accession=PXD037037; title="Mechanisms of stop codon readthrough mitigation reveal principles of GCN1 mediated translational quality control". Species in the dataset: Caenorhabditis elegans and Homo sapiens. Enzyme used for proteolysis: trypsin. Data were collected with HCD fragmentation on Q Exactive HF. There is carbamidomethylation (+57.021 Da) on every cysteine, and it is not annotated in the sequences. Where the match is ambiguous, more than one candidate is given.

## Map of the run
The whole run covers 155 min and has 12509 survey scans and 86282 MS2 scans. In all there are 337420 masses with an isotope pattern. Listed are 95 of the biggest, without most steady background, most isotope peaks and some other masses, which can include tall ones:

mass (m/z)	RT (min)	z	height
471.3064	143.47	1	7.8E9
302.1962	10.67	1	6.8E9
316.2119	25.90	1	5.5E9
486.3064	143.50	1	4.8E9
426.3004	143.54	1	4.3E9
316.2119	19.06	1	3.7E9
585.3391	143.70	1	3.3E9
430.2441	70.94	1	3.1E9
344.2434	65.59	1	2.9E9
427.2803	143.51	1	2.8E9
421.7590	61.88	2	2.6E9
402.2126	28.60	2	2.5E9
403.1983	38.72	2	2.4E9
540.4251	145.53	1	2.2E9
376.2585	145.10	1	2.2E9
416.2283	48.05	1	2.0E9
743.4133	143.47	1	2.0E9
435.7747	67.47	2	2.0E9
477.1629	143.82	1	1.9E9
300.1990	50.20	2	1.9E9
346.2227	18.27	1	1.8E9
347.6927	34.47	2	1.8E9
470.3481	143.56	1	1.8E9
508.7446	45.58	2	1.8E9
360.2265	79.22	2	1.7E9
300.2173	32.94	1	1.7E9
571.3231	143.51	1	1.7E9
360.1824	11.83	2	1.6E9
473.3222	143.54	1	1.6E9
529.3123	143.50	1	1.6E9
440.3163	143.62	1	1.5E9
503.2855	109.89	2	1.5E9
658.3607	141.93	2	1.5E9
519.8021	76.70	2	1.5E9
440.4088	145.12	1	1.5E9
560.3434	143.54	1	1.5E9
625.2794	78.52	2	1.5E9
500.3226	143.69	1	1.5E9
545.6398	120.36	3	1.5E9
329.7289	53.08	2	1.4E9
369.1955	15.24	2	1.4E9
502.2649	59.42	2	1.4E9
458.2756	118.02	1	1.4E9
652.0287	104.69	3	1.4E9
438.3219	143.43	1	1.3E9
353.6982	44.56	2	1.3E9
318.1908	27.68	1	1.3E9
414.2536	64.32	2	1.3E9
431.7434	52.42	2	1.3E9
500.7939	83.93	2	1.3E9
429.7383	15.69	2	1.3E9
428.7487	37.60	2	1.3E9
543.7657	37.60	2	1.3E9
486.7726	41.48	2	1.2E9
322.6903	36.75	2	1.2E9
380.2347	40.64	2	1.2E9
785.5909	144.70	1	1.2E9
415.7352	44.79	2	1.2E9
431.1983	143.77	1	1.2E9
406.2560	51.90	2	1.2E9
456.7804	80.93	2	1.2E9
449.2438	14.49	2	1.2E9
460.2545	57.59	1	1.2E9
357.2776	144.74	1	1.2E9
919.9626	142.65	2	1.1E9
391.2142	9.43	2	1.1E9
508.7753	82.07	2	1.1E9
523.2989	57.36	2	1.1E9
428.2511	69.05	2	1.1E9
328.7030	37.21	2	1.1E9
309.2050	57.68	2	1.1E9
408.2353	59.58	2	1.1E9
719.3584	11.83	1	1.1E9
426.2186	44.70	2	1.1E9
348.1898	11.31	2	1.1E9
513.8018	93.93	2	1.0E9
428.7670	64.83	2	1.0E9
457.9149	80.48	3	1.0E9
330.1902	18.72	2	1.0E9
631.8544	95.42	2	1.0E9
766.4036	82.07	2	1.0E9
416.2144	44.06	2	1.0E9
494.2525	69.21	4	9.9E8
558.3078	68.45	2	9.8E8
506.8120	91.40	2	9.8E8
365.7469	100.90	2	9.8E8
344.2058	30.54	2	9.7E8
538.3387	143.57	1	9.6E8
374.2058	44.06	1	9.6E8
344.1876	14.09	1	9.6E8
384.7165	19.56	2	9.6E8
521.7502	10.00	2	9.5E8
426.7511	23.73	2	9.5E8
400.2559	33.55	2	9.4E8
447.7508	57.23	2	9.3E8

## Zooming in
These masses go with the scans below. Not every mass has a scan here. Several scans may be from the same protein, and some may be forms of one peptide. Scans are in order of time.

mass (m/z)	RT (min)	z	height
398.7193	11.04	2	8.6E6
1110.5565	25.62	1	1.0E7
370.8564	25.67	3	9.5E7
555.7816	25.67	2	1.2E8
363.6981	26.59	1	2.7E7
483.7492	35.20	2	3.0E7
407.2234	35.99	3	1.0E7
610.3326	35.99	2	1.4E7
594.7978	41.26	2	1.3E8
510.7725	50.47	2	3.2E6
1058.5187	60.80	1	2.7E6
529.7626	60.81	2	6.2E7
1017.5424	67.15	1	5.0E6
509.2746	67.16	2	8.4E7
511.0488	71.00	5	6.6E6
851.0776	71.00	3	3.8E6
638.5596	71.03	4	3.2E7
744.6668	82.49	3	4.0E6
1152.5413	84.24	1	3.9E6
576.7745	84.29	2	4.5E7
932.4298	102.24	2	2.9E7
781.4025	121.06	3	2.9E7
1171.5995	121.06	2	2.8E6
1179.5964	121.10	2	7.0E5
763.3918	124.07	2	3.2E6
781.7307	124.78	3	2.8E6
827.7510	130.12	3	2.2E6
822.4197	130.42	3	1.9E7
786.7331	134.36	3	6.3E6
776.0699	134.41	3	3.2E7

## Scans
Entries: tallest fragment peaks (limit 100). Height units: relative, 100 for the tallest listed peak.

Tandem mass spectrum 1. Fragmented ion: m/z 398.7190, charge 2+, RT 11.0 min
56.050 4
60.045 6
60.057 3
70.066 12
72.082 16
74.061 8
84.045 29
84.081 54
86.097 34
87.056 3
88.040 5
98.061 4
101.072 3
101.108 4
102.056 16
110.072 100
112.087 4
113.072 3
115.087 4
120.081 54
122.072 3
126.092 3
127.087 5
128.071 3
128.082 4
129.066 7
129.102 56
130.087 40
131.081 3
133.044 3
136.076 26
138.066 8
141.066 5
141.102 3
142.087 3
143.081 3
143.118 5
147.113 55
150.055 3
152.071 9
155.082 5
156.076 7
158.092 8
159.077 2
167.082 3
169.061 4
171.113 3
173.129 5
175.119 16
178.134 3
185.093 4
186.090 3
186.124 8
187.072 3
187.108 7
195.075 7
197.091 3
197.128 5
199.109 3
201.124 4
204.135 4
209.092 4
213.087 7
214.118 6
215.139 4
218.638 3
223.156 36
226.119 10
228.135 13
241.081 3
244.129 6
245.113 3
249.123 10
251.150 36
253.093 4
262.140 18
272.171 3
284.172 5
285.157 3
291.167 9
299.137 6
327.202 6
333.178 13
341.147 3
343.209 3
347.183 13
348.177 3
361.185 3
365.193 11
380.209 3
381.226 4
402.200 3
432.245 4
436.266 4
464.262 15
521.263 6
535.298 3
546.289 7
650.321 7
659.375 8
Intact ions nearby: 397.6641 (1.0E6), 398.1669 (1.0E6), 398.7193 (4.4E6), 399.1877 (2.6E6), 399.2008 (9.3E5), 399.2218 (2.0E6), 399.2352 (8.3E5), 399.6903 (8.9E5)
Peaks accounted for: 147.113 [y1 +K], 262.140 [y2 +D], 333.178 [y3 +A], 432.245 [y4 +V], 546.289 [y5 +N], 659.375 [y6 +L], 251.150 [b2 +HL], 365.193 [b3 +N], 464.262 [b4 +V], 535.298 [b5 +A], 650.321 [b6 +D], 129.102 [y1-H2O], 130.087 [y1-NH3], 244.129 [y2-H2O], 245.113 [y2-NH3], 347.183 [b3-H2O], 223.156 [a2], 436.266 [a4], 143.118 [internal VA-CO], 159.077 [internal AD-CO], 171.113 [internal VA], 186.124 [internal NV-CO], 187.072 [internal AD], 214.118 [internal NV], 228.135 [internal LN], 285.157 [internal NVA], 327.202 [internal LNV], 72.082 [Imm-V], 84.081 [Imm-K-NH3], 86.097 [Imm-L/I], 87.056 [Imm-N], 88.040 [Imm-D], 101.108 [Imm-K], 110.072 [Imm-H]
Best candidate: HLNVADK [99%]

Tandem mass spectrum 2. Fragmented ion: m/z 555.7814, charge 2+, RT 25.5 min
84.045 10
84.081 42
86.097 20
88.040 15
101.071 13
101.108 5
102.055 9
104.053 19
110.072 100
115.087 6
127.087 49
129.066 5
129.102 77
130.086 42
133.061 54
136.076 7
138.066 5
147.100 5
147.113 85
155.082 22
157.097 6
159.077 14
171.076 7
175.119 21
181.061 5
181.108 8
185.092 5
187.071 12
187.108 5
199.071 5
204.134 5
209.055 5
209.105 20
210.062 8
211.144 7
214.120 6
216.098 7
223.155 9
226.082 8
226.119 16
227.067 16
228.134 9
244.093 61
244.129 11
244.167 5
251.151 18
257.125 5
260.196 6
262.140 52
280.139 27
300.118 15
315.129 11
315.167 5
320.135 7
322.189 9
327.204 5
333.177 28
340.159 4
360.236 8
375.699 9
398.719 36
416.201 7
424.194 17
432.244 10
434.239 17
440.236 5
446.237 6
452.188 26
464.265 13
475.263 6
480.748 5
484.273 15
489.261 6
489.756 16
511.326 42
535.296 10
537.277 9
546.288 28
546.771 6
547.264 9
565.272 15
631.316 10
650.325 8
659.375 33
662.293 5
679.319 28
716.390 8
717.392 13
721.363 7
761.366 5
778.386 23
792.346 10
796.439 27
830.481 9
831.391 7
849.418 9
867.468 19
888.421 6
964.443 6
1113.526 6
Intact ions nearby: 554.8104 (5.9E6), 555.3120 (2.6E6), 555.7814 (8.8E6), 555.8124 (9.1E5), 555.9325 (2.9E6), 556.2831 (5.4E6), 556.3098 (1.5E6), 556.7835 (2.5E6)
Compared with scan 1, the neutral mass is about 314.12 Da heavier. Recurring here: scan 1's y1, y2, y3, y4, y5 and y6. Shifted by that mass: scan 1's b2 to 565.272 (b5 here), b3 to 679.319 (b6 here), b4 to 778.386 (b7 here), b5 to 849.418 (b8 here), b6 to 964.443 (b9 here).
Peaks accounted for: 147.113 [y1 +K], 262.140 [y2 +D], 333.177 [y3 +A], 432.244 [y4 +V], 546.288 [y5 +N], 659.375 [y6 +L], 796.439 [y7 +H], 398.719 [y7++], 867.468 [y8 +A], 434.239 [y8++], 244.093 [b2 +DQ], 315.129 [b3 +A], 452.188 [b4 +H], 565.272 [b5 +L], 679.319 [b6 +N], 340.159 [b6++], 778.386 [b7 +V], 849.418 [b8 +A], 964.443 [b9 +D], 129.102 [y1-H2O], 130.086 [y1-NH3], 244.129 [y2-H2O], 315.167 [y3-H2O], 489.261 [y9-H2O++], 489.756 [y9-NH3++], 226.082 [b2-H2O], 227.067 [b2-NH3], 662.293 [b6-NH3], 761.366 [b7-NH3], 88.040 [a1], 216.098 [a2], 424.194 [a4], 537.277 [a5], 546.771 [precursor-H2O++], 547.264 [precursor-NH3++], 159.077 [internal AD-CO], 181.108 [internal AH-CO], 187.071 [internal AD], 209.105 [internal AH], 214.120 [internal NV], 223.155 [internal HL-CO], 228.134 [internal LN], 251.151 [internal HL], 322.189 [internal AHL], 327.204 [internal LNV], 464.265 [internal HLNV], 84.045 [Imm-Q-NH3], 84.081 [Imm-K-NH3], 86.097 [Imm-L/I], 101.071 [Imm-Q], 101.108 [Imm-K], 110.072 [Imm-H]
Best candidate: DQAHLNVADK [99%]

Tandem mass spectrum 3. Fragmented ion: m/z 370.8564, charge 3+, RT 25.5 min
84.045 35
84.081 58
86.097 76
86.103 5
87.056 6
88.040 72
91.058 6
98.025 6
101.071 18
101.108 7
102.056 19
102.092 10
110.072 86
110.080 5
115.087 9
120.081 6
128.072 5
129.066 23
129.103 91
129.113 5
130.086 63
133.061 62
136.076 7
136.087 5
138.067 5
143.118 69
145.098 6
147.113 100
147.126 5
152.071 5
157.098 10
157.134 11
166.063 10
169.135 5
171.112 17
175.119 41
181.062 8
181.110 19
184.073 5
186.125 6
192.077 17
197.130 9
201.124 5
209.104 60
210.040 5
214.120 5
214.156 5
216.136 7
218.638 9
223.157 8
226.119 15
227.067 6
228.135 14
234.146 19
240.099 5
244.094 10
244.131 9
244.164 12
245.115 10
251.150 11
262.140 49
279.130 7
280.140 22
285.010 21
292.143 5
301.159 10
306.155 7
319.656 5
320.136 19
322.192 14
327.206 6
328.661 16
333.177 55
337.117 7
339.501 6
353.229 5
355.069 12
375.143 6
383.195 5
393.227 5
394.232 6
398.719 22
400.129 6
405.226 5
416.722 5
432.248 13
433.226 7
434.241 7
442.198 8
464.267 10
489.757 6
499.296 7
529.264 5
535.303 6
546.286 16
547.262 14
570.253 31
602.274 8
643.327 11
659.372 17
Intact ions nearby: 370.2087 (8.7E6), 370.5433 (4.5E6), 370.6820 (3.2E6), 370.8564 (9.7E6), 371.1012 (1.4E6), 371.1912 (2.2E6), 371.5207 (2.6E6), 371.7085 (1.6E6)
The same neutral mass as scan 2, at another charge and at about the same time. Shared peaks include scan 2's y1, y2, y3, y4, y5, y6, y7++ and y8++.
Peaks accounted for: 147.113 [y1 +K], 262.140 [y2 +D], 333.177 [y3 +A], 432.248 [y4 +V], 546.286 [y5 +N], 659.372 [y6 +L], 398.719 [y7++ +H], 434.241 [y8++ +A], 244.094 [b2 +DQ], 129.103 [y1-H2O], 130.086 [y1-NH3], 244.131 [y2-H2O], 245.115 [y2-NH3], 529.264 [y5-NH3], 489.757 [y9-NH3++], 227.067 [b2-NH3], 547.262 [b5-H2O], 88.040 [a1], 327.206 [internal LNV], 84.045 [Imm-Q-NH3], 84.081 [Imm-K-NH3], 86.097 [Imm-L/I], 87.056 [Imm-N], 101.071 [Imm-Q], 101.108 [Imm-K], 110.072 [Imm-H]
Best candidate: DQAHLNVADK [99%]

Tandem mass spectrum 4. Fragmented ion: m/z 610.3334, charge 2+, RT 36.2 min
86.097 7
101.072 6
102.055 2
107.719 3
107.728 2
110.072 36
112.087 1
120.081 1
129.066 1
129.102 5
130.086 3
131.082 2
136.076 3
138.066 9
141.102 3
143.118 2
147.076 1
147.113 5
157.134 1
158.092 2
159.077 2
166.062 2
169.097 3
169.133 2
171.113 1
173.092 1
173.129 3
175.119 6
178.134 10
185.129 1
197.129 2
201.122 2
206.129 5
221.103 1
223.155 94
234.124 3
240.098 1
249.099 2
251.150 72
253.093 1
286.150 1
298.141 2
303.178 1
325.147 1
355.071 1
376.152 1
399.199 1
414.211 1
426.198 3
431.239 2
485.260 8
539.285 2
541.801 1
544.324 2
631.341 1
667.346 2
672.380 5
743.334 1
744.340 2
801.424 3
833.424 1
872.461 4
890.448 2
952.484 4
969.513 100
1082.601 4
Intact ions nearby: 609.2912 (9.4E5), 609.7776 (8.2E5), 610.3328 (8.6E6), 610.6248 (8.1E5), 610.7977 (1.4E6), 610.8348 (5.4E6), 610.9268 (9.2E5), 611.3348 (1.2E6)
Peaks accounted for: 175.119 [y1 +R], 303.178 [y2 +Q], 431.239 [y3 +Q], 544.324 [y4 +L], 672.380 [y5 +Q], 801.424 [y6 +E], 872.461 [y7 +A], 969.513 [y8 +P], 485.260 [y8++], 1082.601 [y9 +L], 541.801 [y9++], 251.150 [b2 +HL], 158.092 [y1-NH3], 286.150 [y2-NH3], 414.211 [y3-NH3], 952.484 [y8-NH3], 223.155 [a2], 141.102 [internal PA-CO], 169.097 [internal PA], 298.141 [internal PAE], 426.198 [internal PAEQ], 539.285 [internal PAEQL], 667.346 [internal PAEQLQ], 86.097 [Imm-L/I], 101.072 [Imm-Q], 102.055 [Imm-E], 110.072 [Imm-H], 112.087 [Imm-R-NH3]
Best candidate: HLPAEQLQQR [99%]

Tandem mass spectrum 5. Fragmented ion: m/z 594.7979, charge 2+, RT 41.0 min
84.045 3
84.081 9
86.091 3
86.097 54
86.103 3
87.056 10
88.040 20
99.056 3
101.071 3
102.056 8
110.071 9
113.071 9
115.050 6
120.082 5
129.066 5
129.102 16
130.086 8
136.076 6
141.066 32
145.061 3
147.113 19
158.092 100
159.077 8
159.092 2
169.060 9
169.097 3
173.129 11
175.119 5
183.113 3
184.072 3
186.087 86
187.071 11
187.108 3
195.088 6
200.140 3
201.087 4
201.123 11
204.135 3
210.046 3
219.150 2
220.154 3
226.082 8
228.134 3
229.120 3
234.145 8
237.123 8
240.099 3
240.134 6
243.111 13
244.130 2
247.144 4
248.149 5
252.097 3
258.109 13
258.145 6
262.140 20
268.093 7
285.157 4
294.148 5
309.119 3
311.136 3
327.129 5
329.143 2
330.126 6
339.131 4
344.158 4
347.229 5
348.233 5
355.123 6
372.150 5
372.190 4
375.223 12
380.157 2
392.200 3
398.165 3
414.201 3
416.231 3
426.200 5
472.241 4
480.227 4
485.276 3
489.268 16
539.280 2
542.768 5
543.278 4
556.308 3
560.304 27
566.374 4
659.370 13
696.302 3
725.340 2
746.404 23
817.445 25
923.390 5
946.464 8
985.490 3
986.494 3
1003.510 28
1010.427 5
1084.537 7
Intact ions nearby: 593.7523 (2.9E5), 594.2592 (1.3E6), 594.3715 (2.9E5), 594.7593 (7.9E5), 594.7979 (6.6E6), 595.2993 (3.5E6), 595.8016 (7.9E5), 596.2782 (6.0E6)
Peaks accounted for: 147.113 [y1 +K], 262.140 [y2 +D], 375.223 [y3 +I], 489.268 [y4 +N], 560.304 [y5 +A], 659.370 [y6 +V], 746.404 [y7 +S], 817.445 [y8 +A], 1003.510 [y10 +GE], 186.087 [b2 +NA], 243.111 [b3 +G], 372.150 [b4 +E], 129.102 [y1-H2O], 130.086 [y1-NH3], 244.130 [y2-H2O], 472.241 [y4-NH3], 543.278 [y5-NH3], 985.490 [y10-H2O], 169.060 [b2-NH3], 226.082 [b3-NH3], 355.123 [b4-NH3], 87.056 [a1], 158.092 [a2], 344.158 [a4], 101.071 [internal AG-CO], 129.066 [internal AG], 141.066 [internal AS-H2O], 159.077 [internal AS], 169.097 [internal SV-H2O], 187.071 [internal GE], 187.108 [internal SV], 200.140 [internal NI-CO], 201.087 [internal EA], 201.123 [internal ID-CO], 228.134 [internal NI], 229.120 [internal ID], 240.099 [internal AGE-H2O], 240.134 [internal ASV-H2O], 258.109 [internal AGE], 258.145 [internal ASV], 285.157 [internal VAN], 329.143 [internal AGEA], 372.190 [internal SVAN], 414.201 [internal ANID], 84.045 [Imm-E-H2O], 84.081 [Imm-K-NH3], 86.097 [Imm-L/I], 88.040 [Imm-D], 102.056 [Imm-E], 986.494 [y10-H2O isotope]
Best candidate: NAGEASVANIDK [99%]

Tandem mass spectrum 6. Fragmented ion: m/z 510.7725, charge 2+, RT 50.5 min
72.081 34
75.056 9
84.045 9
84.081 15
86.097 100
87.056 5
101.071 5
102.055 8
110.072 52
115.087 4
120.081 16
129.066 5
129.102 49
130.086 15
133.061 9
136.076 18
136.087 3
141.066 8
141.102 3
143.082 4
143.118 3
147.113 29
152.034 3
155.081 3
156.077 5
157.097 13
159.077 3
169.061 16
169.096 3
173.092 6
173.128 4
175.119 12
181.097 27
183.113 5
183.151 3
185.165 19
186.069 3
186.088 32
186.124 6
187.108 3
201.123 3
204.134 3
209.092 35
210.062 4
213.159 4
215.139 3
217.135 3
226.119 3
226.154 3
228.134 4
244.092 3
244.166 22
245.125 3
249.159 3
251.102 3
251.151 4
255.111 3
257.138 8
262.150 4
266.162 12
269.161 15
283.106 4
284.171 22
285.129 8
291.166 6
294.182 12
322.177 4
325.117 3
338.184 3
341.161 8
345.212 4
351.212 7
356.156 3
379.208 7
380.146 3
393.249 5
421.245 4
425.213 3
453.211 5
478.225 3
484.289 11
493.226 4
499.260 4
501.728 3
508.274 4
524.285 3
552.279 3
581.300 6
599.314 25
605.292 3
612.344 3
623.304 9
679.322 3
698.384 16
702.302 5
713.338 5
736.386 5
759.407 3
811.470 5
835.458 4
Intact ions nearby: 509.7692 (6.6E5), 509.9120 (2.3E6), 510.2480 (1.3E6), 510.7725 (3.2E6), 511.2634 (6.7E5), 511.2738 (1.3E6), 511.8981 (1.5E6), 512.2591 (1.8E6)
Peaks accounted for: 147.113 [y1 +K], 244.166 [y2 +P], 345.212 [y3 +T], 508.274 [y4 +Y], 623.304 [y5 +N[Deamidated]], 736.386 [y6 +L], 835.458 [y7 +V], 186.088 [b2 +GQ], 129.102 [y1-H2O], 130.086 [y1-NH3], 226.154 [y2-H2O], 605.292 [y5-H2O], 169.061 [b2-NH3], 380.146 [internal N[Deamidated]YT], 493.226 [internal LN[Deamidated]YT], 72.081 [Imm-V], 84.045 [Imm-Q-NH3], 84.081 [Imm-K-NH3], 86.097 [Imm-L/I], 101.071 [Imm-Q], 136.076 [Imm-Y]
Best candidate: GQVLN[Deamidated]YTPK [99%]

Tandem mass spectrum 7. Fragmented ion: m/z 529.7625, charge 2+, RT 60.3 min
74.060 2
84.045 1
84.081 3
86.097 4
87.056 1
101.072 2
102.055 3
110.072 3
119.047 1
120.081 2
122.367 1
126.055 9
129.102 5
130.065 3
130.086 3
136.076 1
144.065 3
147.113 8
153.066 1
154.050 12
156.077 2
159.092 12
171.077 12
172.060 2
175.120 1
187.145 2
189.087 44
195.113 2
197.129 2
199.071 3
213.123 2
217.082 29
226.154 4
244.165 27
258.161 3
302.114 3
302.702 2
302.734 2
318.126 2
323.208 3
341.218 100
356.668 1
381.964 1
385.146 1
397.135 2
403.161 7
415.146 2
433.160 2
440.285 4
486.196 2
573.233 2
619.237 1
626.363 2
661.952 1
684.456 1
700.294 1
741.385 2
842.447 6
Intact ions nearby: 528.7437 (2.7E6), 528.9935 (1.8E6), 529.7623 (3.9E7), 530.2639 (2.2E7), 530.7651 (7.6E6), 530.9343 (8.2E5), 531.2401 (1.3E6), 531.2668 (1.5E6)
Peaks accounted for: 147.113 [y1 +K], 244.165 [y2 +P], 341.218 [y3 +P], 440.285 [y4 +V], 626.363 [y5 +W], 741.385 [y6 +D], 842.447 [y7 +T], 217.082 [b2 +SE], 318.126 [b3 +T], 433.160 [b4 +D], 619.237 [b5 +W], 129.102 [y1-H2O], 130.086 [y1-NH3], 226.154 [y2-H2O], 323.208 [y3-H2O], 199.071 [b2-H2O], 415.146 [b4-H2O], 700.294 [b6-H2O], 189.087 [a2], 195.113 [internal PP], 197.129 [internal VP], 302.114 [internal DW], 403.161 [internal TDW], 74.060 [Imm-T], 84.045 [Imm-E-H2O], 84.081 [Imm-K-NH3], 102.055 [Imm-E], 159.092 [Imm-W]
Best candidate: SETDWVPPK [99%]

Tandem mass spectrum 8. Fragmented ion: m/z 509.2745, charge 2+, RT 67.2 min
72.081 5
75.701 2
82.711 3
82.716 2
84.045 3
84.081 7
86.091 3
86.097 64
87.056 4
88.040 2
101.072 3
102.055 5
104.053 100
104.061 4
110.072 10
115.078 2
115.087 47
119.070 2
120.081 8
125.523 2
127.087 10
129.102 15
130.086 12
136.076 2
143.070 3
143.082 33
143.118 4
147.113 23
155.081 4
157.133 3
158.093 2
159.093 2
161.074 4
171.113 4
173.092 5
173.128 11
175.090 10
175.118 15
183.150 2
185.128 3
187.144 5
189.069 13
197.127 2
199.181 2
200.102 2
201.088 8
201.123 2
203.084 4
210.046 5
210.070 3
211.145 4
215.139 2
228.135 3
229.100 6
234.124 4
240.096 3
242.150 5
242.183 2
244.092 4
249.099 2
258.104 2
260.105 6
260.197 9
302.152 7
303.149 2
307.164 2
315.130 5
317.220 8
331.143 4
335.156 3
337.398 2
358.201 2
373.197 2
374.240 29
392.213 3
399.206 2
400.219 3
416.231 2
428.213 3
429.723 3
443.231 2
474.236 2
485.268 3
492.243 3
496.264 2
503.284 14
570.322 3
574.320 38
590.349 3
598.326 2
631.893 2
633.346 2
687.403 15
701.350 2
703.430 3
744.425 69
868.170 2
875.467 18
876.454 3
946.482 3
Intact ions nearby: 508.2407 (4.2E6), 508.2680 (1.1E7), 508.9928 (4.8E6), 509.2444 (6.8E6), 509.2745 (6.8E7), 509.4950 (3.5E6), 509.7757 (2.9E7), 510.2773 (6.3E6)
Peaks accounted for: 147.113 [y1 +K], 260.197 [y2 +L], 317.220 [y3 +G], 374.240 [y4 +G], 503.284 [y5 +E], 574.320 [y6 +A], 687.403 [y7 +L], 744.425 [y8 +G], 875.467 [y9 +M], 143.082 [b2 +AA], 331.143 [b4 +MG], 129.102 [y1-H2O], 130.086 [y1-NH3], 485.268 [y5-H2O], 429.723 [y9-NH3++], 115.087 [a2], 303.149 [a4], 143.118 [internal GL-CO], 157.133 [internal LA-CO], 161.074 [internal MG-CO], 171.113 [internal GL], 173.092 [internal AE-CO], 175.090 [internal AM-CO], 185.128 [internal LA], 189.069 [internal MG], 201.088 [internal AE], 203.084 [internal AM], 228.135 [internal GGL], 242.150 [internal GLA], 244.092 [internal EGG], 260.105 [internal AMG], 302.152 [internal MGL], 315.130 [internal AEGG], 84.045 [Imm-E-H2O], 84.081 [Imm-K-NH3], 86.097 [Imm-L/I], 102.055 [Imm-E], 104.053 [Imm-M]
Best candidate: AAMGLAEGGLK [99%]

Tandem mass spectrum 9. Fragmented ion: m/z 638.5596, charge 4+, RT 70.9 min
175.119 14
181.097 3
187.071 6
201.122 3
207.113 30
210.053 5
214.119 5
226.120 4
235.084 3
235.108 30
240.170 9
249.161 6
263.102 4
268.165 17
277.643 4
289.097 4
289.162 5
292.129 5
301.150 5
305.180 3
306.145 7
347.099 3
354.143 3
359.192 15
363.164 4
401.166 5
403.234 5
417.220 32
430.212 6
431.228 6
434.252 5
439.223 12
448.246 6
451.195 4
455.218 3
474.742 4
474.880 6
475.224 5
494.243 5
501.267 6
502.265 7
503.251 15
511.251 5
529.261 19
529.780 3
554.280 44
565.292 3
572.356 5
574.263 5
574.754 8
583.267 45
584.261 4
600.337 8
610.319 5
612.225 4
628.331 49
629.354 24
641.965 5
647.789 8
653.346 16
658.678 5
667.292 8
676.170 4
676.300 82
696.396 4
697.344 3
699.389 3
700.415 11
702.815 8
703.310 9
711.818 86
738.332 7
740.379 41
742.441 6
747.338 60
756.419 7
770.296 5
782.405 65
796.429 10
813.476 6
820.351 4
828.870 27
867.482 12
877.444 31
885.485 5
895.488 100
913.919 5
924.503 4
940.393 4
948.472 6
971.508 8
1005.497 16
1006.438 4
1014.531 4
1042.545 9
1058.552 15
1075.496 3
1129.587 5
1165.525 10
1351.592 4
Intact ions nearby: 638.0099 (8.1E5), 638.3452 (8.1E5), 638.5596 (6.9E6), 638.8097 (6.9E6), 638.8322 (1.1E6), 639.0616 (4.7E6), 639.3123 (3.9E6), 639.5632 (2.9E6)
Peaks accounted for: 175.119 [y1 +R], 289.162 [y2 +N], 417.220 [y4 +GA], 554.280 [y5 +H], 277.643 [y5++], 653.346 [y6 +V], 740.379 [y7 +S], 877.444 [y8 +H], 439.223 [y8++], 948.472 [y9 +A], 474.742 [y9++], 1005.497 [y10 +G], 503.251 [y10++], 1165.525 [y11 +C], 583.267 [y11++], 647.789 [y12++ +E], 1351.592 [y13 +G], 676.300 [y13++], 711.818 [y14++ +A], 474.880 [y14+++], 747.338 [y15++ +A], 828.870 [y16++ +Y], 913.919 [y18++ +GL], 641.965 [y19+++ +P], 301.150 [b3 +KGD], 529.261 [b5 +EV], 628.331 [b6 +V], 782.405 [b8 +PG], 895.488 [b9 +L], 448.246 [b9++], 1058.552 [b10 +Y], 529.780 [b10++], 1129.587 [b11 +A], 565.292 [b11++], 494.243 [y10-H2O++], 574.263 [y11-H2O++], 574.754 [y11-NH3++], 667.292 [y13-H2O++], 702.815 [y14-H2O++], 703.310 [y14-NH3++], 738.332 [y15-H2O++], 820.351 [y16-NH3++], 511.251 [b5-H2O], 610.319 [b6-H2O], 501.267 [a5], 600.337 [a6], 187.071 [internal GE], 207.113 [internal YA-CO], 235.108 [internal YA], 268.165 [internal PGL], 289.097 [internal CGA], 306.145 [internal YAA], 347.099 [internal GEC], 363.164 [internal YAAG], 401.166 [internal GDEV], 431.228 [internal PGLY], 502.265 [internal PGLYA]
Best candidate: KGDEVVPGLYAAGECGAHSVHGANR [99%]

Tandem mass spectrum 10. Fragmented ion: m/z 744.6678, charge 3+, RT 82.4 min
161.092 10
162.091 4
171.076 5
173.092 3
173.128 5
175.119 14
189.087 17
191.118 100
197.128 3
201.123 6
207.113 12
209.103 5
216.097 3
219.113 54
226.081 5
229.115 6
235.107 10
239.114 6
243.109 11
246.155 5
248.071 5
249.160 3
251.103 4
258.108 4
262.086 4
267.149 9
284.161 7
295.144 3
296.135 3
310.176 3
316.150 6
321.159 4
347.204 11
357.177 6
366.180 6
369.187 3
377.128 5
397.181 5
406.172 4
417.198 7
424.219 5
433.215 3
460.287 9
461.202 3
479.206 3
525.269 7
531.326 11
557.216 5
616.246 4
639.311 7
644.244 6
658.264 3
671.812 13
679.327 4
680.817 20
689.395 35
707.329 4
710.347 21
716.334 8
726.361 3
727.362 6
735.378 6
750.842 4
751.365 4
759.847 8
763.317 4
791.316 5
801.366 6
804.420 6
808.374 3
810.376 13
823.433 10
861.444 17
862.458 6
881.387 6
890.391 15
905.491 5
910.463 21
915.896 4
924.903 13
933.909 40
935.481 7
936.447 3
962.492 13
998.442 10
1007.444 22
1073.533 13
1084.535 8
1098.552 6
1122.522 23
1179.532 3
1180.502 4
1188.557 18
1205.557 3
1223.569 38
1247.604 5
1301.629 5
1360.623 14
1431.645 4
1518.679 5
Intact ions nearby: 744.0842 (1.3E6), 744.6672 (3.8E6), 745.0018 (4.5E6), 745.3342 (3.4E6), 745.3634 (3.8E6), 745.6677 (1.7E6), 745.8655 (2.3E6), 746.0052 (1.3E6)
Peaks accounted for: 175.119 [y1 +R], 246.155 [y2 +A], 347.204 [y3 +T], 460.287 [y4 +L], 531.326 [y5 +A], 689.395 [y7 +GT], 804.420 [y8 +D], 861.444 [y9 +G], 962.492 [y10 +T], 1122.522 [y11 +C], 1223.569 [y12 +T], 1360.623 [y13 +H], 680.817 [y13++], 716.334 [y14++ +A], 759.847 [y15++ +S], 810.376 [y16++ +T], 890.391 [y17++ +C], 933.909 [y18++ +S], 1007.444 [y19++ +F], 219.113 [b2 +AF], 366.180 [b3 +F], 1205.557 [y12-H2O], 671.812 [y13-H2O++], 707.329 [y14-H2O++], 750.842 [y15-H2O++], 801.366 [y16-H2O++], 881.387 [y17-H2O++], 924.903 [y18-H2O++], 998.442 [y19-H2O++], 191.118 [a2], 173.092 [internal TA], 207.113 [internal FS-CO], 209.103 [internal AH], 235.107 [internal FS], 239.114 [internal HT], 248.071 [internal SC], 262.086 [internal CT], 267.149 [internal FF-CO], 295.144 [internal FF], 296.135 [internal SAH], 397.181 [internal TSAH]
Best candidate: AFFSCTSAHTCTGDGTALTAR [99%]
Looks chimeric with: TSIDYSIANTNYK (2+), giving 189.087 [b2], 310.176 [y2], 417.198 [b4], 424.219 [y3], 525.269 [y4], 639.311 [y5], 710.347 [y6], 823.433 [y7], 910.463 [y8], 1073.533 [y9], 1188.557 [y10], 1301.629 [y11]

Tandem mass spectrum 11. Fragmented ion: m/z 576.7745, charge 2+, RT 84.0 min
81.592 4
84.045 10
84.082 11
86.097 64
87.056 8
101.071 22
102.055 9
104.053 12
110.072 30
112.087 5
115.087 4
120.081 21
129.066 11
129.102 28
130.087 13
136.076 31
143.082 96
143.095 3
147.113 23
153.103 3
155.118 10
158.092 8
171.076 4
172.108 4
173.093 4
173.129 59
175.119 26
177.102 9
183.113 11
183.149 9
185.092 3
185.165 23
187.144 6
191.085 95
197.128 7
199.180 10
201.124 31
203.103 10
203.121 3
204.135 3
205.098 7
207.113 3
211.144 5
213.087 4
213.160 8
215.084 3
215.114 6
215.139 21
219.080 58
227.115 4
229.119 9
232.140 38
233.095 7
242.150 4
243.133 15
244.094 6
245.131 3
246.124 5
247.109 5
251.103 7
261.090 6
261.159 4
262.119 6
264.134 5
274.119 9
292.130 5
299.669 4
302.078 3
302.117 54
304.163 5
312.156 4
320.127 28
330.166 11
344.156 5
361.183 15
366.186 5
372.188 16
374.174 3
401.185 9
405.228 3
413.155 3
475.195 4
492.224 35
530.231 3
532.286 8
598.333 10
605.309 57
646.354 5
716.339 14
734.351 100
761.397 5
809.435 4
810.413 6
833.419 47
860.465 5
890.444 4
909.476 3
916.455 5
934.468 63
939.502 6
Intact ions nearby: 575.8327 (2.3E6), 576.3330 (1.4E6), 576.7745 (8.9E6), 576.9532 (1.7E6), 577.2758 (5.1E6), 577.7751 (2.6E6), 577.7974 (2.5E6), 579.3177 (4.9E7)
Peaks accounted for: 175.119 [y1 +R], 232.140 [y2 +G], 361.183 [y3 +E], 492.224 [y4 +M], 605.309 [y5 +I], 734.351 [y6 +E], 833.419 [y7 +V], 934.468 [y8 +T], 219.080 [b2 +SM], 320.127 [b3 +T], 158.092 [y1-NH3], 215.114 [y2-NH3], 344.156 [y3-NH3], 475.195 [y4-NH3], 716.339 [y6-H2O], 916.455 [y8-H2O], 302.117 [b3-H2O], 401.185 [b4-H2O], 530.231 [b5-H2O], 191.085 [a2], 292.130 [a3], 173.129 [internal TV-CO], 183.113 [internal TV-H2O], 201.124 [internal TV], 215.084 [internal MT-H2O], 215.139 [internal EI-CO], 229.119 [internal VE], 233.095 [internal MT], 243.133 [internal EI], 245.131 [internal IM], 261.090 [internal ME], 312.156 [internal TVE-H2O], 330.166 [internal TVE], 374.174 [internal EIM], 84.045 [Imm-E-H2O], 86.097 [Imm-L/I], 102.055 [Imm-E], 104.053 [Imm-M], 112.087 [Imm-R-NH3]
Best candidate: SMTVEIMEGR [99%]

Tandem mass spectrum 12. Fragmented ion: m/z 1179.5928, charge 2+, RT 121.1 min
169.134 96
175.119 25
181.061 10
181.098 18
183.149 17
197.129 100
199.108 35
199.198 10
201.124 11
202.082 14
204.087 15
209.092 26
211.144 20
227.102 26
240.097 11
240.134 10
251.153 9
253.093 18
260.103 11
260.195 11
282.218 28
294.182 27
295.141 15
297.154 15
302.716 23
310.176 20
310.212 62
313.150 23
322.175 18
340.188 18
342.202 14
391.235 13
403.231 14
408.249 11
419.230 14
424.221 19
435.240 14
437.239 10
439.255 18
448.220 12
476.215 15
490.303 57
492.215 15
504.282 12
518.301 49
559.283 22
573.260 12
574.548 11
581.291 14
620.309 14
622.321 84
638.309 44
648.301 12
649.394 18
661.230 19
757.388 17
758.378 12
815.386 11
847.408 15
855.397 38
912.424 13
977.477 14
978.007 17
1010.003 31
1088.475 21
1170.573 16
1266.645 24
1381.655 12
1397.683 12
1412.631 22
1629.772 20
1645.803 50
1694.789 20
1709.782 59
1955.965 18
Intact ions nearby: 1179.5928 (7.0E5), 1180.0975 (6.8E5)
Peaks accounted for: 310.176 [y2 +YK], 424.221 [y3 +N], 622.321 [y5 +PT], 1412.631 [y12], 1709.782 [y15 +PTV], 855.397 [y15++], 1010.003 [y18++ +PVI], 227.102 [b2 +EP], 340.188 [b3 +I], 437.239 [b4 +P], 649.394 [b6 +VI], 209.092 [b2-H2O], 322.175 [b3-H2O], 419.230 [b4-H2O], 518.301 [b5-H2O], 199.108 [a2], 1170.573 [precursor-H2O++], 295.141 [internal PTN-H2O], 310.212 [internal IPV], 313.150 [internal PTN], 476.215 [internal PTNY]
Best candidate: EPIPVIPTVHYNM[Dioxidation]GGVPTNYK [40%]

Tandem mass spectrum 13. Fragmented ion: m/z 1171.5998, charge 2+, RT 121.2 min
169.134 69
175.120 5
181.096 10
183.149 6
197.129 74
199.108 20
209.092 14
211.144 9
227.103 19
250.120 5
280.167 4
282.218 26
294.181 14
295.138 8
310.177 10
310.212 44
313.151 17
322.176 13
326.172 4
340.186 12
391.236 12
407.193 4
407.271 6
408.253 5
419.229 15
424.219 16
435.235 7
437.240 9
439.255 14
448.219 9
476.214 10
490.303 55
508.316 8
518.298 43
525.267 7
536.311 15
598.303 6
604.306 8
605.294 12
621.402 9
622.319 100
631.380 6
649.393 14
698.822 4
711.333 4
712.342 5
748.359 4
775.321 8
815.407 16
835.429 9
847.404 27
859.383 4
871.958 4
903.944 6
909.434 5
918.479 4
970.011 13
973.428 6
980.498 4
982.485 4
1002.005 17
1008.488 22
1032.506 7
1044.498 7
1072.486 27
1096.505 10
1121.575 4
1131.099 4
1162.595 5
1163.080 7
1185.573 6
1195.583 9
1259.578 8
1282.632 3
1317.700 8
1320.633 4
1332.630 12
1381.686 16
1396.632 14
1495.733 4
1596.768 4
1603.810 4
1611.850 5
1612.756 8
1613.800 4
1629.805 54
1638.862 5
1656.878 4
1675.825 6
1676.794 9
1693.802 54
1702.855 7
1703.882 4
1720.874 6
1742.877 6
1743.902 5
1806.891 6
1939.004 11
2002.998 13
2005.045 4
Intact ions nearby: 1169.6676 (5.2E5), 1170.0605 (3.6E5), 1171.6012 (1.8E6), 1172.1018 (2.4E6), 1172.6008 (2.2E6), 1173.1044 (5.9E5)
Peaks accounted for: 310.177 [y2 +YK], 424.219 [y3 +N], 525.267 [y4 +T], 622.319 [y5 +P], 835.429 [y8 +GGV], 1096.505 [y10 +NM[Oxidation]], 1259.578 [y11 +Y], 1396.632 [y12 +H], 698.822 [y12++], 748.359 [y13++ +V], 1693.802 [y15 +PT], 847.404 [y15++], 1806.891 [y16 +I], 903.944 [y16++], 2002.998 [y18 +PV], 1002.005 [y18++], 227.103 [b2 +EP], 340.186 [b3 +I], 437.240 [b4 +P], 536.311 [b5 +V], 649.393 [b6 +I], 1720.874 [b16], 407.193 [y3-NH3], 604.306 [y5-H2O], 605.294 [y5-NH3], 1032.506 [y10-CH4SO], 1195.583 [y11-CH4SO], 1332.630 [y12-CH4SO], 1629.805 [y15-CH4SO], 1676.794 [y15-NH3], 815.407 [y15-CH4SO++], 1742.877 [y16-CH4SO], 1939.004 [y18-CH4SO], 970.011 [y18-CH4SO++], 209.092 [b2-H2O], 322.176 [b3-H2O], 419.229 [b4-H2O], 518.298 [b5-H2O], 631.380 [b6-H2O], 1603.810 [b15-H2O], 1656.878 [b16-CH4SO], 1702.855 [b16-H2O], 1008.488 [b19-NH3++], 199.108 [a2], 508.316 [a5], 621.402 [a6], 1162.595 [precursor-H2O++], 1163.080 [precursor-NH3++], 169.134 [internal PV-CO], 183.149 [internal PI-CO], 197.129 [internal PV], 211.144 [internal PI], 295.138 [internal PTN-H2O], 310.212 [internal IPV], 313.151 [internal PTN], 435.235 [internal PTVH], 476.214 [internal PTNY], 598.303 [internal PTVHY], 712.342 [internal PTVHYN]
Best candidate: EPIPVIPTVHYNM[Oxidation]GGVPTNYK [99%]

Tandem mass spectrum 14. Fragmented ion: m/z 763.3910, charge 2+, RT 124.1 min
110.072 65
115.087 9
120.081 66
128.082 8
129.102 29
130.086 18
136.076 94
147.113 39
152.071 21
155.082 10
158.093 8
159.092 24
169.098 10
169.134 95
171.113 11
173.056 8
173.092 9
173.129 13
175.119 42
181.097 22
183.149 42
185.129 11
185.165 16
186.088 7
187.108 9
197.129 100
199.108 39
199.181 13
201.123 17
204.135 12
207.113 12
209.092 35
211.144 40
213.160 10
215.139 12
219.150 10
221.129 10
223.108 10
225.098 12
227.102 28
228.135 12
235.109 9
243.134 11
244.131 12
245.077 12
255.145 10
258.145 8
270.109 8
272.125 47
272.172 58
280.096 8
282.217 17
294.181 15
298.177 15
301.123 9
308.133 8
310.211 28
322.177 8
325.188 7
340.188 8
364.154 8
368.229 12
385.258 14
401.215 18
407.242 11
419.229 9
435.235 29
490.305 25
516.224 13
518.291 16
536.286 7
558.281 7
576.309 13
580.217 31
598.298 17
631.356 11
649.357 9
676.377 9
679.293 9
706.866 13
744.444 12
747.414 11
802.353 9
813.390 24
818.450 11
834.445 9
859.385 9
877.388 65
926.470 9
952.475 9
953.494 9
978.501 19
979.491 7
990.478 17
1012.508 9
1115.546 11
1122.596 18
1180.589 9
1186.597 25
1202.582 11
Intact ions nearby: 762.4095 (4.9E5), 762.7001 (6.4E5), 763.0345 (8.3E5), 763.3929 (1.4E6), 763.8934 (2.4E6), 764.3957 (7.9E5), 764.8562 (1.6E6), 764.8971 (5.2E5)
Relative to scan 13, the neutral mass is about 816.42 Da lighter. The peaks in common include that scan's b2 and b3. Moved by the same mass: that scan's y10 to 280.096 (y2 here), y12 to 580.217 (y4 here), y15 to 877.388 (y7 here), y16 to 990.478 (y8 here), y18 to 1186.597 (y10 here).
Peaks accounted for: 280.096 [y2 +NM[Oxidation]], 580.217 [y4 +HY], 679.293 [y5 +V], 877.388 [y7 +PT], 990.478 [y8 +I], 1186.597 [y10 +PV], 227.102 [b2 +EP], 340.188 [b3 +I], 516.224 [y4-CH4SO], 813.390 [y7-CH4SO], 859.385 [y7-H2O], 926.470 [y8-CH4SO], 1122.596 [y10-CH4SO], 209.092 [b2-H2O], 322.177 [b3-H2O], 419.229 [b4-H2O], 518.291 [b5-H2O], 199.108 [a2], 298.177 [internal PTV], 310.211 [internal IPV], 435.235 [internal PTVH], 598.298 [internal PTVHY], 110.072 [Imm-H], 136.076 [Imm-Y]
Best candidate: EPIPVIPTVHYNM[Oxidation] [50%]; EPIPVIPTVH[Oxidation]YNM [45%]
The site of the modification is ambiguous.

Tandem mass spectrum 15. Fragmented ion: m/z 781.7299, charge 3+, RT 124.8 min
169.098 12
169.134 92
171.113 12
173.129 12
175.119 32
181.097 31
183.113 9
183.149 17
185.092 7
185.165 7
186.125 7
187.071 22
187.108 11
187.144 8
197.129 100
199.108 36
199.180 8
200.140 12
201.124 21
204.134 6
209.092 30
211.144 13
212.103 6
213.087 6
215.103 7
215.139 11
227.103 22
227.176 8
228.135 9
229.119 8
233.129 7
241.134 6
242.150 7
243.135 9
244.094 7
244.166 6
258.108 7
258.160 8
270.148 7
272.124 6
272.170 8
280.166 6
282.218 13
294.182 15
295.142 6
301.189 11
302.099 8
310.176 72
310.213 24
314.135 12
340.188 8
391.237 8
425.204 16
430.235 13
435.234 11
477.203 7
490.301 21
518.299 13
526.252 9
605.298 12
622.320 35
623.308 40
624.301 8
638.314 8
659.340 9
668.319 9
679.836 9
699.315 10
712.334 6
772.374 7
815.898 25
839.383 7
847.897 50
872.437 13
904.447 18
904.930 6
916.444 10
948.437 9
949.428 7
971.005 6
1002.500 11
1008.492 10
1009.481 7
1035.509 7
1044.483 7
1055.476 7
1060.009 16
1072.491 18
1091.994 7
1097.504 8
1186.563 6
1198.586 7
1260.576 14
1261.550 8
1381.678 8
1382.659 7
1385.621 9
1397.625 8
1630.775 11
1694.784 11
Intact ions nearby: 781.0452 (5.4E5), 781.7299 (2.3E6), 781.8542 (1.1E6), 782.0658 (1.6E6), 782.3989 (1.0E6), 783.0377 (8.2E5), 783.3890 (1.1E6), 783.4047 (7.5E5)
Relative to scan 13, this peptide measures about 0.98 Da heavier. The peaks in common include scan 13's b2, b3 and y2. Moved by the same mass: scan 13's y3 to 425.204, y4 to 526.252, y5 to 623.308, y10 to 1097.504, y11 to 1260.576.
Peaks accounted for: 310.176 [y2 +YK], 425.204 [y3 +N[Deamidated]], 526.252 [y4 +T], 623.308 [y5 +P], 1097.504 [y10], 1260.576 [y11 +Y], 1397.625 [y12 +H], 699.315 [y12++], 1694.784 [y15 +PTV], 847.897 [y15++], 904.447 [y16++ +I], 1002.500 [y18++ +PV], 227.103 [b2 +EP], 340.188 [b3 +I], 605.298 [y5-H2O], 815.898 [y15-CH4SO++], 839.383 [y15-NH3++], 872.437 [y16-CH4SO++], 209.092 [b2-H2O], 518.299 [b5-H2O], 1008.492 [b19-H2O++], 199.108 [a2], 310.213 [internal IPV], 314.135 [internal PTN[Deamidated]], 435.234 [internal PTVH], 477.203 [internal PTN[Deamidated]Y]
Best candidate: EPIPVIPTVHYNM[Oxidation]GGVPTN[Deamidated]YK [99%]

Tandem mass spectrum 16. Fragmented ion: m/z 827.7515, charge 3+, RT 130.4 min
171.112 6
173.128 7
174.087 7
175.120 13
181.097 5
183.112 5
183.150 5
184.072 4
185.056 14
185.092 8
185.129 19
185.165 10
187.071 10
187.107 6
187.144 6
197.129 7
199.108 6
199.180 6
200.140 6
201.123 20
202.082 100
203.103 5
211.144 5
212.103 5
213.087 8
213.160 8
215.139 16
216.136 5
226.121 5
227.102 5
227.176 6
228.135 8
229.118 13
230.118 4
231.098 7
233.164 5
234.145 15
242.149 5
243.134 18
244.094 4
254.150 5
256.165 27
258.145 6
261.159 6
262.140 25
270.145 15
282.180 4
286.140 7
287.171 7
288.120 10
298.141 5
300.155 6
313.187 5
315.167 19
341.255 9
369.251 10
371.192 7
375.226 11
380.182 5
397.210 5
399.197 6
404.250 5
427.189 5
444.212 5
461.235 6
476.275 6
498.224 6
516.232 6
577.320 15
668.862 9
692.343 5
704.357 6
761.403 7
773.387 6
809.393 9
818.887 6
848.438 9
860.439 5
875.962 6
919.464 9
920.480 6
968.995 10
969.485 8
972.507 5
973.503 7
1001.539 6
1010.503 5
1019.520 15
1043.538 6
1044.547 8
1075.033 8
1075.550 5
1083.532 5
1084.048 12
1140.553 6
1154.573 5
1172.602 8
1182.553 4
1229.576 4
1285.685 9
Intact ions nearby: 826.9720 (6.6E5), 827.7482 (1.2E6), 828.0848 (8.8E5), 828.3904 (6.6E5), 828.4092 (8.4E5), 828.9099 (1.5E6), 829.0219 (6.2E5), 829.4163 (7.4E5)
Peaks accounted for: 262.140 [y2 +DK], 375.226 [y3 +L], 476.275 [y4 +T], 577.320 [y5 +T], 692.343 [y6 +D], 668.862 [y11++], 875.962 [y15++], 968.995 [y17++ +GE], 1019.520 [y18++ +T], 1084.048 [y19++ +E], 202.082 [b2 +SN], 315.167 [b3 +I], 444.212 [b4 +E], 1010.503 [y18-H2O++], 1075.033 [y19-H2O++], 184.072 [b2-H2O], 185.056 [b2-NH3], 298.141 [b3-NH3], 427.189 [b4-NH3], 174.087 [a2], 287.171 [a3], 286.140 [internal GEV], 288.120 [internal ETG]
Best candidate: SNIETGEVSLDYRP[Oxidation]VIDTTLDK [60%]

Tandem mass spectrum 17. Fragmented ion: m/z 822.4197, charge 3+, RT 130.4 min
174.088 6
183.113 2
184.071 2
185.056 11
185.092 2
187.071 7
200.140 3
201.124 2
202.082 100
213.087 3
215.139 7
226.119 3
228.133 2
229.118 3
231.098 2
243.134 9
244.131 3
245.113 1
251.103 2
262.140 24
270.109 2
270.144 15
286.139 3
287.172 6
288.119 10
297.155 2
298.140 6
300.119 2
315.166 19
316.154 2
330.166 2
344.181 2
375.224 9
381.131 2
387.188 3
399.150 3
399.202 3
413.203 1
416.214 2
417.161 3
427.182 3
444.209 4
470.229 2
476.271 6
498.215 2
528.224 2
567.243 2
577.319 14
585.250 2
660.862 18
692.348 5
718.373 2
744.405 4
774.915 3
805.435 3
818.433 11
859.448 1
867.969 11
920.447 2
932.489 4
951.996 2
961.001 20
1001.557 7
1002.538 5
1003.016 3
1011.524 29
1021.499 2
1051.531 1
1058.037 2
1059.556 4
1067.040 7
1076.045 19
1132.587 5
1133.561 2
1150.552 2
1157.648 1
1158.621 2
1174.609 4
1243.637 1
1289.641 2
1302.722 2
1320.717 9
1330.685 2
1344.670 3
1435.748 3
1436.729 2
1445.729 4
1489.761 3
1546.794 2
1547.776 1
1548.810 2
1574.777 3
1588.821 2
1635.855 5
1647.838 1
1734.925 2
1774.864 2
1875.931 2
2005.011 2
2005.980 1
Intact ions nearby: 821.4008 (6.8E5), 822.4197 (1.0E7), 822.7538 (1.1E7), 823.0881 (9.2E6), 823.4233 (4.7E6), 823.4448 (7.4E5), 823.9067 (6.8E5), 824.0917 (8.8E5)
Peaks accounted for: 262.140 [y2 +DK], 375.224 [y3 +L], 476.271 [y4 +T], 577.319 [y5 +T], 692.348 [y6 +D], 805.435 [y7 +I], 1001.557 [y9 +PV], 1157.648 [y10 +R], 1320.717 [y11 +Y], 660.862 [y11++], 1435.748 [y12 +D], 718.373 [y12++], 774.915 [y13++ +L], 1635.855 [y14 +S], 818.433 [y14++], 1734.925 [y15 +V], 867.969 [y15++], 932.489 [y16++ +E], 961.001 [y17++ +G], 1011.524 [y18++ +T], 1076.045 [y19++ +E], 1132.587 [y20++ +I], 202.082 [b2 +SN], 315.166 [b3 +I], 444.209 [b4 +E], 244.131 [y2-H2O], 245.113 [y2-NH3], 859.448 [y15-NH3++], 951.996 [y17-H2O++], 2005.011 [y18-NH3], 1003.016 [y18-NH3++], 1067.040 [y19-H2O++], 184.071 [b2-H2O], 185.056 [b2-NH3], 297.155 [b3-H2O], 298.140 [b3-NH3], 427.182 [b4-NH3], 585.250 [b6-NH3], 174.088 [a2], 287.172 [a3], 416.214 [a4], 183.113 [internal SL-H2O], 187.071 [internal GE], 200.140 [internal NI-CO], 201.124 [internal SL], 213.087 [internal ET-H2O], 215.139 [internal TL], 228.133 [internal NI], 229.118 [internal EV], 231.098 [internal ET], 243.134 [internal IE], 270.109 [internal ETG-H2O], 286.139 [internal GEV], 288.119 [internal ETG], 330.166 [internal IDT], 344.181 [internal IET], 387.188 [internal TGEV], 417.161 [internal ETGE]
Best candidate: SNIETGEVSLDYRPVIDTTLDK [99%]

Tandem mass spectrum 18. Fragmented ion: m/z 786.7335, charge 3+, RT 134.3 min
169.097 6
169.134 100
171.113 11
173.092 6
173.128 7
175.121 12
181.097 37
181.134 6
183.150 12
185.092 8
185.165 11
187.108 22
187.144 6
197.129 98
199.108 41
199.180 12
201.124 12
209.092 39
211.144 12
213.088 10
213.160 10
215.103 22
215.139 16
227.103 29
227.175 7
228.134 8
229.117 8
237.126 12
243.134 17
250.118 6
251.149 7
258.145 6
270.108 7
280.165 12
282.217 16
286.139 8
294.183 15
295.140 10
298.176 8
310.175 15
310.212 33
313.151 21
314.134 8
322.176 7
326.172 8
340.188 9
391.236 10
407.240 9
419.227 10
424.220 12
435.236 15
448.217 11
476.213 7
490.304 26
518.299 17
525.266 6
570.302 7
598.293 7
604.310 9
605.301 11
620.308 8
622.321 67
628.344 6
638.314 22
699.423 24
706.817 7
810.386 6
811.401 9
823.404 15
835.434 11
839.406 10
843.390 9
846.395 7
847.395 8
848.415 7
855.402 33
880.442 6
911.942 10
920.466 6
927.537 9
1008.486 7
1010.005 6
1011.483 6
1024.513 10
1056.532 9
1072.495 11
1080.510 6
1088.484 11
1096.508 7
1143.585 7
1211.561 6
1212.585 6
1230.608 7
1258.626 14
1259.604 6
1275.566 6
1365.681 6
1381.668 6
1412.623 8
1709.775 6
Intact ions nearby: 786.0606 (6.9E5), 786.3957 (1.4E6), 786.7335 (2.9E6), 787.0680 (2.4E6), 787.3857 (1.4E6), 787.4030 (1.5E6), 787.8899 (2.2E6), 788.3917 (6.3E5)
Compared with scan 13, this peptide measures about 15.99 Da heavier. Shared peaks include scan 13's b2, b3, y2, y3, y4, y5 and y8. Moved by the same mass, divided by the ion's charge: scan 13's y11 to 1275.566, y12 to 1412.623, y12++ to 706.817, y15++ to 855.402, y16++ to 911.942.
Peaks accounted for: 310.175 [y2 +YK], 424.220 [y3 +N], 525.266 [y4 +T], 622.321 [y5 +P], 835.434 [y8 +GGV], 1275.566 [y11 +YNM[Dioxidation]], 1412.623 [y12 +H], 706.817 [y12++], 855.402 [y15++ +PTV], 911.942 [y16++ +I], 1010.005 [y18++ +PV], 227.103 [b2 +EP], 340.188 [b3 +I], 604.310 [y5-H2O], 846.395 [y15-H2O++], 209.092 [b2-H2O], 322.176 [b3-H2O], 419.227 [b4-H2O], 518.299 [b5-H2O], 199.108 [a2], 280.165 [internal PTV-H2O], 295.140 [internal PTN-H2O], 298.176 [internal PTV], 310.212 [internal IPV], 313.151 [internal PTN], 435.236 [internal PTVH], 476.213 [internal PTNY]
Best candidate: EPIPVIPTVHYNM[Dioxidation]GGVPTNYK [85%]

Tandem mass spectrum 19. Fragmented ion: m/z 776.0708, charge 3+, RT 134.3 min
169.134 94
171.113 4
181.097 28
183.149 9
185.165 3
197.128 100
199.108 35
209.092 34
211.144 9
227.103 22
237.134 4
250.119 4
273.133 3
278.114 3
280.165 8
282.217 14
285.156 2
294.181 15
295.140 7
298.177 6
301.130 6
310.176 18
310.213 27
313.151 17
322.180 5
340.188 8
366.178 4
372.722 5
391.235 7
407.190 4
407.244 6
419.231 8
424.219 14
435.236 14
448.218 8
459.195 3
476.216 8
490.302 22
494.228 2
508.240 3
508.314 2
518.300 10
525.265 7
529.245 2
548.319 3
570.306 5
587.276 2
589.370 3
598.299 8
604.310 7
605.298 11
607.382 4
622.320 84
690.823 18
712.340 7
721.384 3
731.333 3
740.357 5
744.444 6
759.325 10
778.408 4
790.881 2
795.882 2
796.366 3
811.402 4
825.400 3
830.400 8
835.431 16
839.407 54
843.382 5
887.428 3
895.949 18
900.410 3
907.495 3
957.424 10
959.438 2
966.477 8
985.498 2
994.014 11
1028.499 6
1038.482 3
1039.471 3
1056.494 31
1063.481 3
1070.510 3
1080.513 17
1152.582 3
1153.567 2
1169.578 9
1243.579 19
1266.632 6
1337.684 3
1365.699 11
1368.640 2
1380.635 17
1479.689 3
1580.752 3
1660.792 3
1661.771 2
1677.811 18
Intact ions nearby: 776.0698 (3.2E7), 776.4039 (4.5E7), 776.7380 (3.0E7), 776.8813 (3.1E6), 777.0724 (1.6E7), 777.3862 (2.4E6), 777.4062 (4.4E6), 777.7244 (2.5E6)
Against scan 13, the neutral mass is about 15.99 Da lighter. Shared peaks include scan 13's b2, b3, y2, y3, y4, y5 and y8. Moved by the same mass, divided by the ion's charge: that scan's y10 to 1080.513, y11 to 1243.579, y12 to 1380.635, y12++ to 690.823, y13++ to 740.357.
Peaks accounted for: 310.176 [y2 +YK], 424.219 [y3 +N], 525.265 [y4 +T], 622.320 [y5 +P], 721.384 [y6 +V], 778.408 [y7 +G], 835.431 [y8 +G], 966.477 [y9 +M], 1080.513 [y10 +N], 1243.579 [y11 +Y], 1380.635 [y12 +H], 690.823 [y12++], 740.357 [y13++ +V], 1580.752 [y14 +T], 790.881 [y14++], 1677.811 [y15 +P], 839.407 [y15++], 895.949 [y16++ +I], 994.014 [y18++ +PV], 227.103 [b2 +EP], 340.188 [b3 +I], 407.190 [y3-NH3], 508.240 [y4-NH3], 604.310 [y5-H2O], 605.298 [y5-NH3], 1063.481 [y10-NH3], 1660.792 [y15-NH3], 830.400 [y15-H2O++], 887.428 [y16-NH3++], 985.498 [y18-NH3++], 209.092 [b2-H2O], 322.180 [b3-H2O], 419.231 [b4-H2O], 518.300 [b5-H2O], 199.108 [a2], 169.134 [internal PV-CO], 183.149 [internal PI-CO], 197.128 [internal PV], 211.144 [internal PI], 237.134 [internal VH], 250.119 [internal YN-CO], 273.133 [internal HY-CO], 278.114 [internal YN], 280.165 [internal PTV-H2O], 295.140 [internal PTN-H2O], 298.177 [internal PTV], 301.130 [internal HY], 310.213 [internal IPV], 313.151 [internal PTN], 435.236 [internal PTVH], 476.216 [internal PTNY], 508.314 [internal PVIPT], 598.299 [internal PTVHY], 607.382 [internal PVIPTV], 712.340 [internal PTVHYN]
Best candidate: EPIPVIPTVHYNMGGVPTNYK [99%]

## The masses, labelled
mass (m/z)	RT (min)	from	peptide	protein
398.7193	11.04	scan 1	HLNVADK	sdha-1
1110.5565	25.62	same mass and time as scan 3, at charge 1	DQAHLNVADK	sdha-1
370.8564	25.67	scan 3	DQAHLNVADK	sdha-1
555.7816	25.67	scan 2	DQAHLNVADK	sdha-1
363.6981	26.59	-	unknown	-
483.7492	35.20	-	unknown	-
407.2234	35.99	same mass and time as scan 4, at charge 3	HLPAEQLQQR	sdha-1
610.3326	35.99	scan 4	HLPAEQLQQR	sdha-1
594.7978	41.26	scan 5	NAGEASVANIDK	sdha-1
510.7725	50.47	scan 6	GQVLN[Deamidated]YTPK	sdha-1
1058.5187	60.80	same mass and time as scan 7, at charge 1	SETDWVPPK	sdha-1
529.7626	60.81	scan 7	SETDWVPPK	sdha-1
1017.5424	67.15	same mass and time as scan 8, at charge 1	AAMGLAEGGLK	sdha-1
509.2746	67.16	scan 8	AAMGLAEGGLK	sdha-1
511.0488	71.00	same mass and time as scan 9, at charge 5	KGDEVVPGLYAAGECGAHSVHGANR	sdha-1
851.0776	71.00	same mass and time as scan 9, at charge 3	KGDEVVPGLYAAGECGAHSVHGANR	sdha-1
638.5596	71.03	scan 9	KGDEVVPGLYAAGECGAHSVHGANR	sdha-1
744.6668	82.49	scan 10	AFFSCTSAHTCTGDGTALTAR	sdha-1
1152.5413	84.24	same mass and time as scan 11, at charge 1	SMTVEIMEGR	sdha-1
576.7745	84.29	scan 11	SMTVEIMEGR	sdha-1
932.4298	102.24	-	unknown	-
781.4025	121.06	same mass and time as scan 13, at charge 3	EPIPVIPTVHYNM[Oxidation]GGVPTNYK	sdha-1
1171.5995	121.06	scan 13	EPIPVIPTVHYNM[Oxidation]GGVPTNYK	sdha-1
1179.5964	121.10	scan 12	EPIPVIPTVHYNM[Dioxidation]GGVPTNYK (only a guess)	sdha-1, if the peptide is right
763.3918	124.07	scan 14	EPIPVIPTVHYNM[Oxidation] (site uncertain)	sdha-1 (or a close relative)
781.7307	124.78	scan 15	EPIPVIPTVHYNM[Oxidation]GGVPTN[Deamidated]YK	sdha-1
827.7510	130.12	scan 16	SNIETGEVSLDYRP[Oxidation]VIDTTLDK (uncertain)	sdha-1, if the peptide is right
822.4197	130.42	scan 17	SNIETGEVSLDYRPVIDTTLDK	sdha-1
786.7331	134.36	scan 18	EPIPVIPTVHYNM[Dioxidation]GGVPTNYK	sdha-1
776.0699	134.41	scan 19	EPIPVIPTVHYNMGGVPTNYK	sdha-1

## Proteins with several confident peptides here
- Scans 1, 2, 3, 4, 5, 6, 7, 8, 9, 10, 11, 13, 14, 15, 17, 18 and 19: 13 peptides of Succinate dehydrogenase [ubiquinone] flavoprotein subunit, mitochondrial (sdha-1, Q09508). These scans cover residues 57-67, 243-263, 327-336, 351-360, 379-433, 469-480, 527-536 and 612-642 of its 646 residues. 1 of the peptides could also come from a close relative. Scans 12 and 16 may belong here too.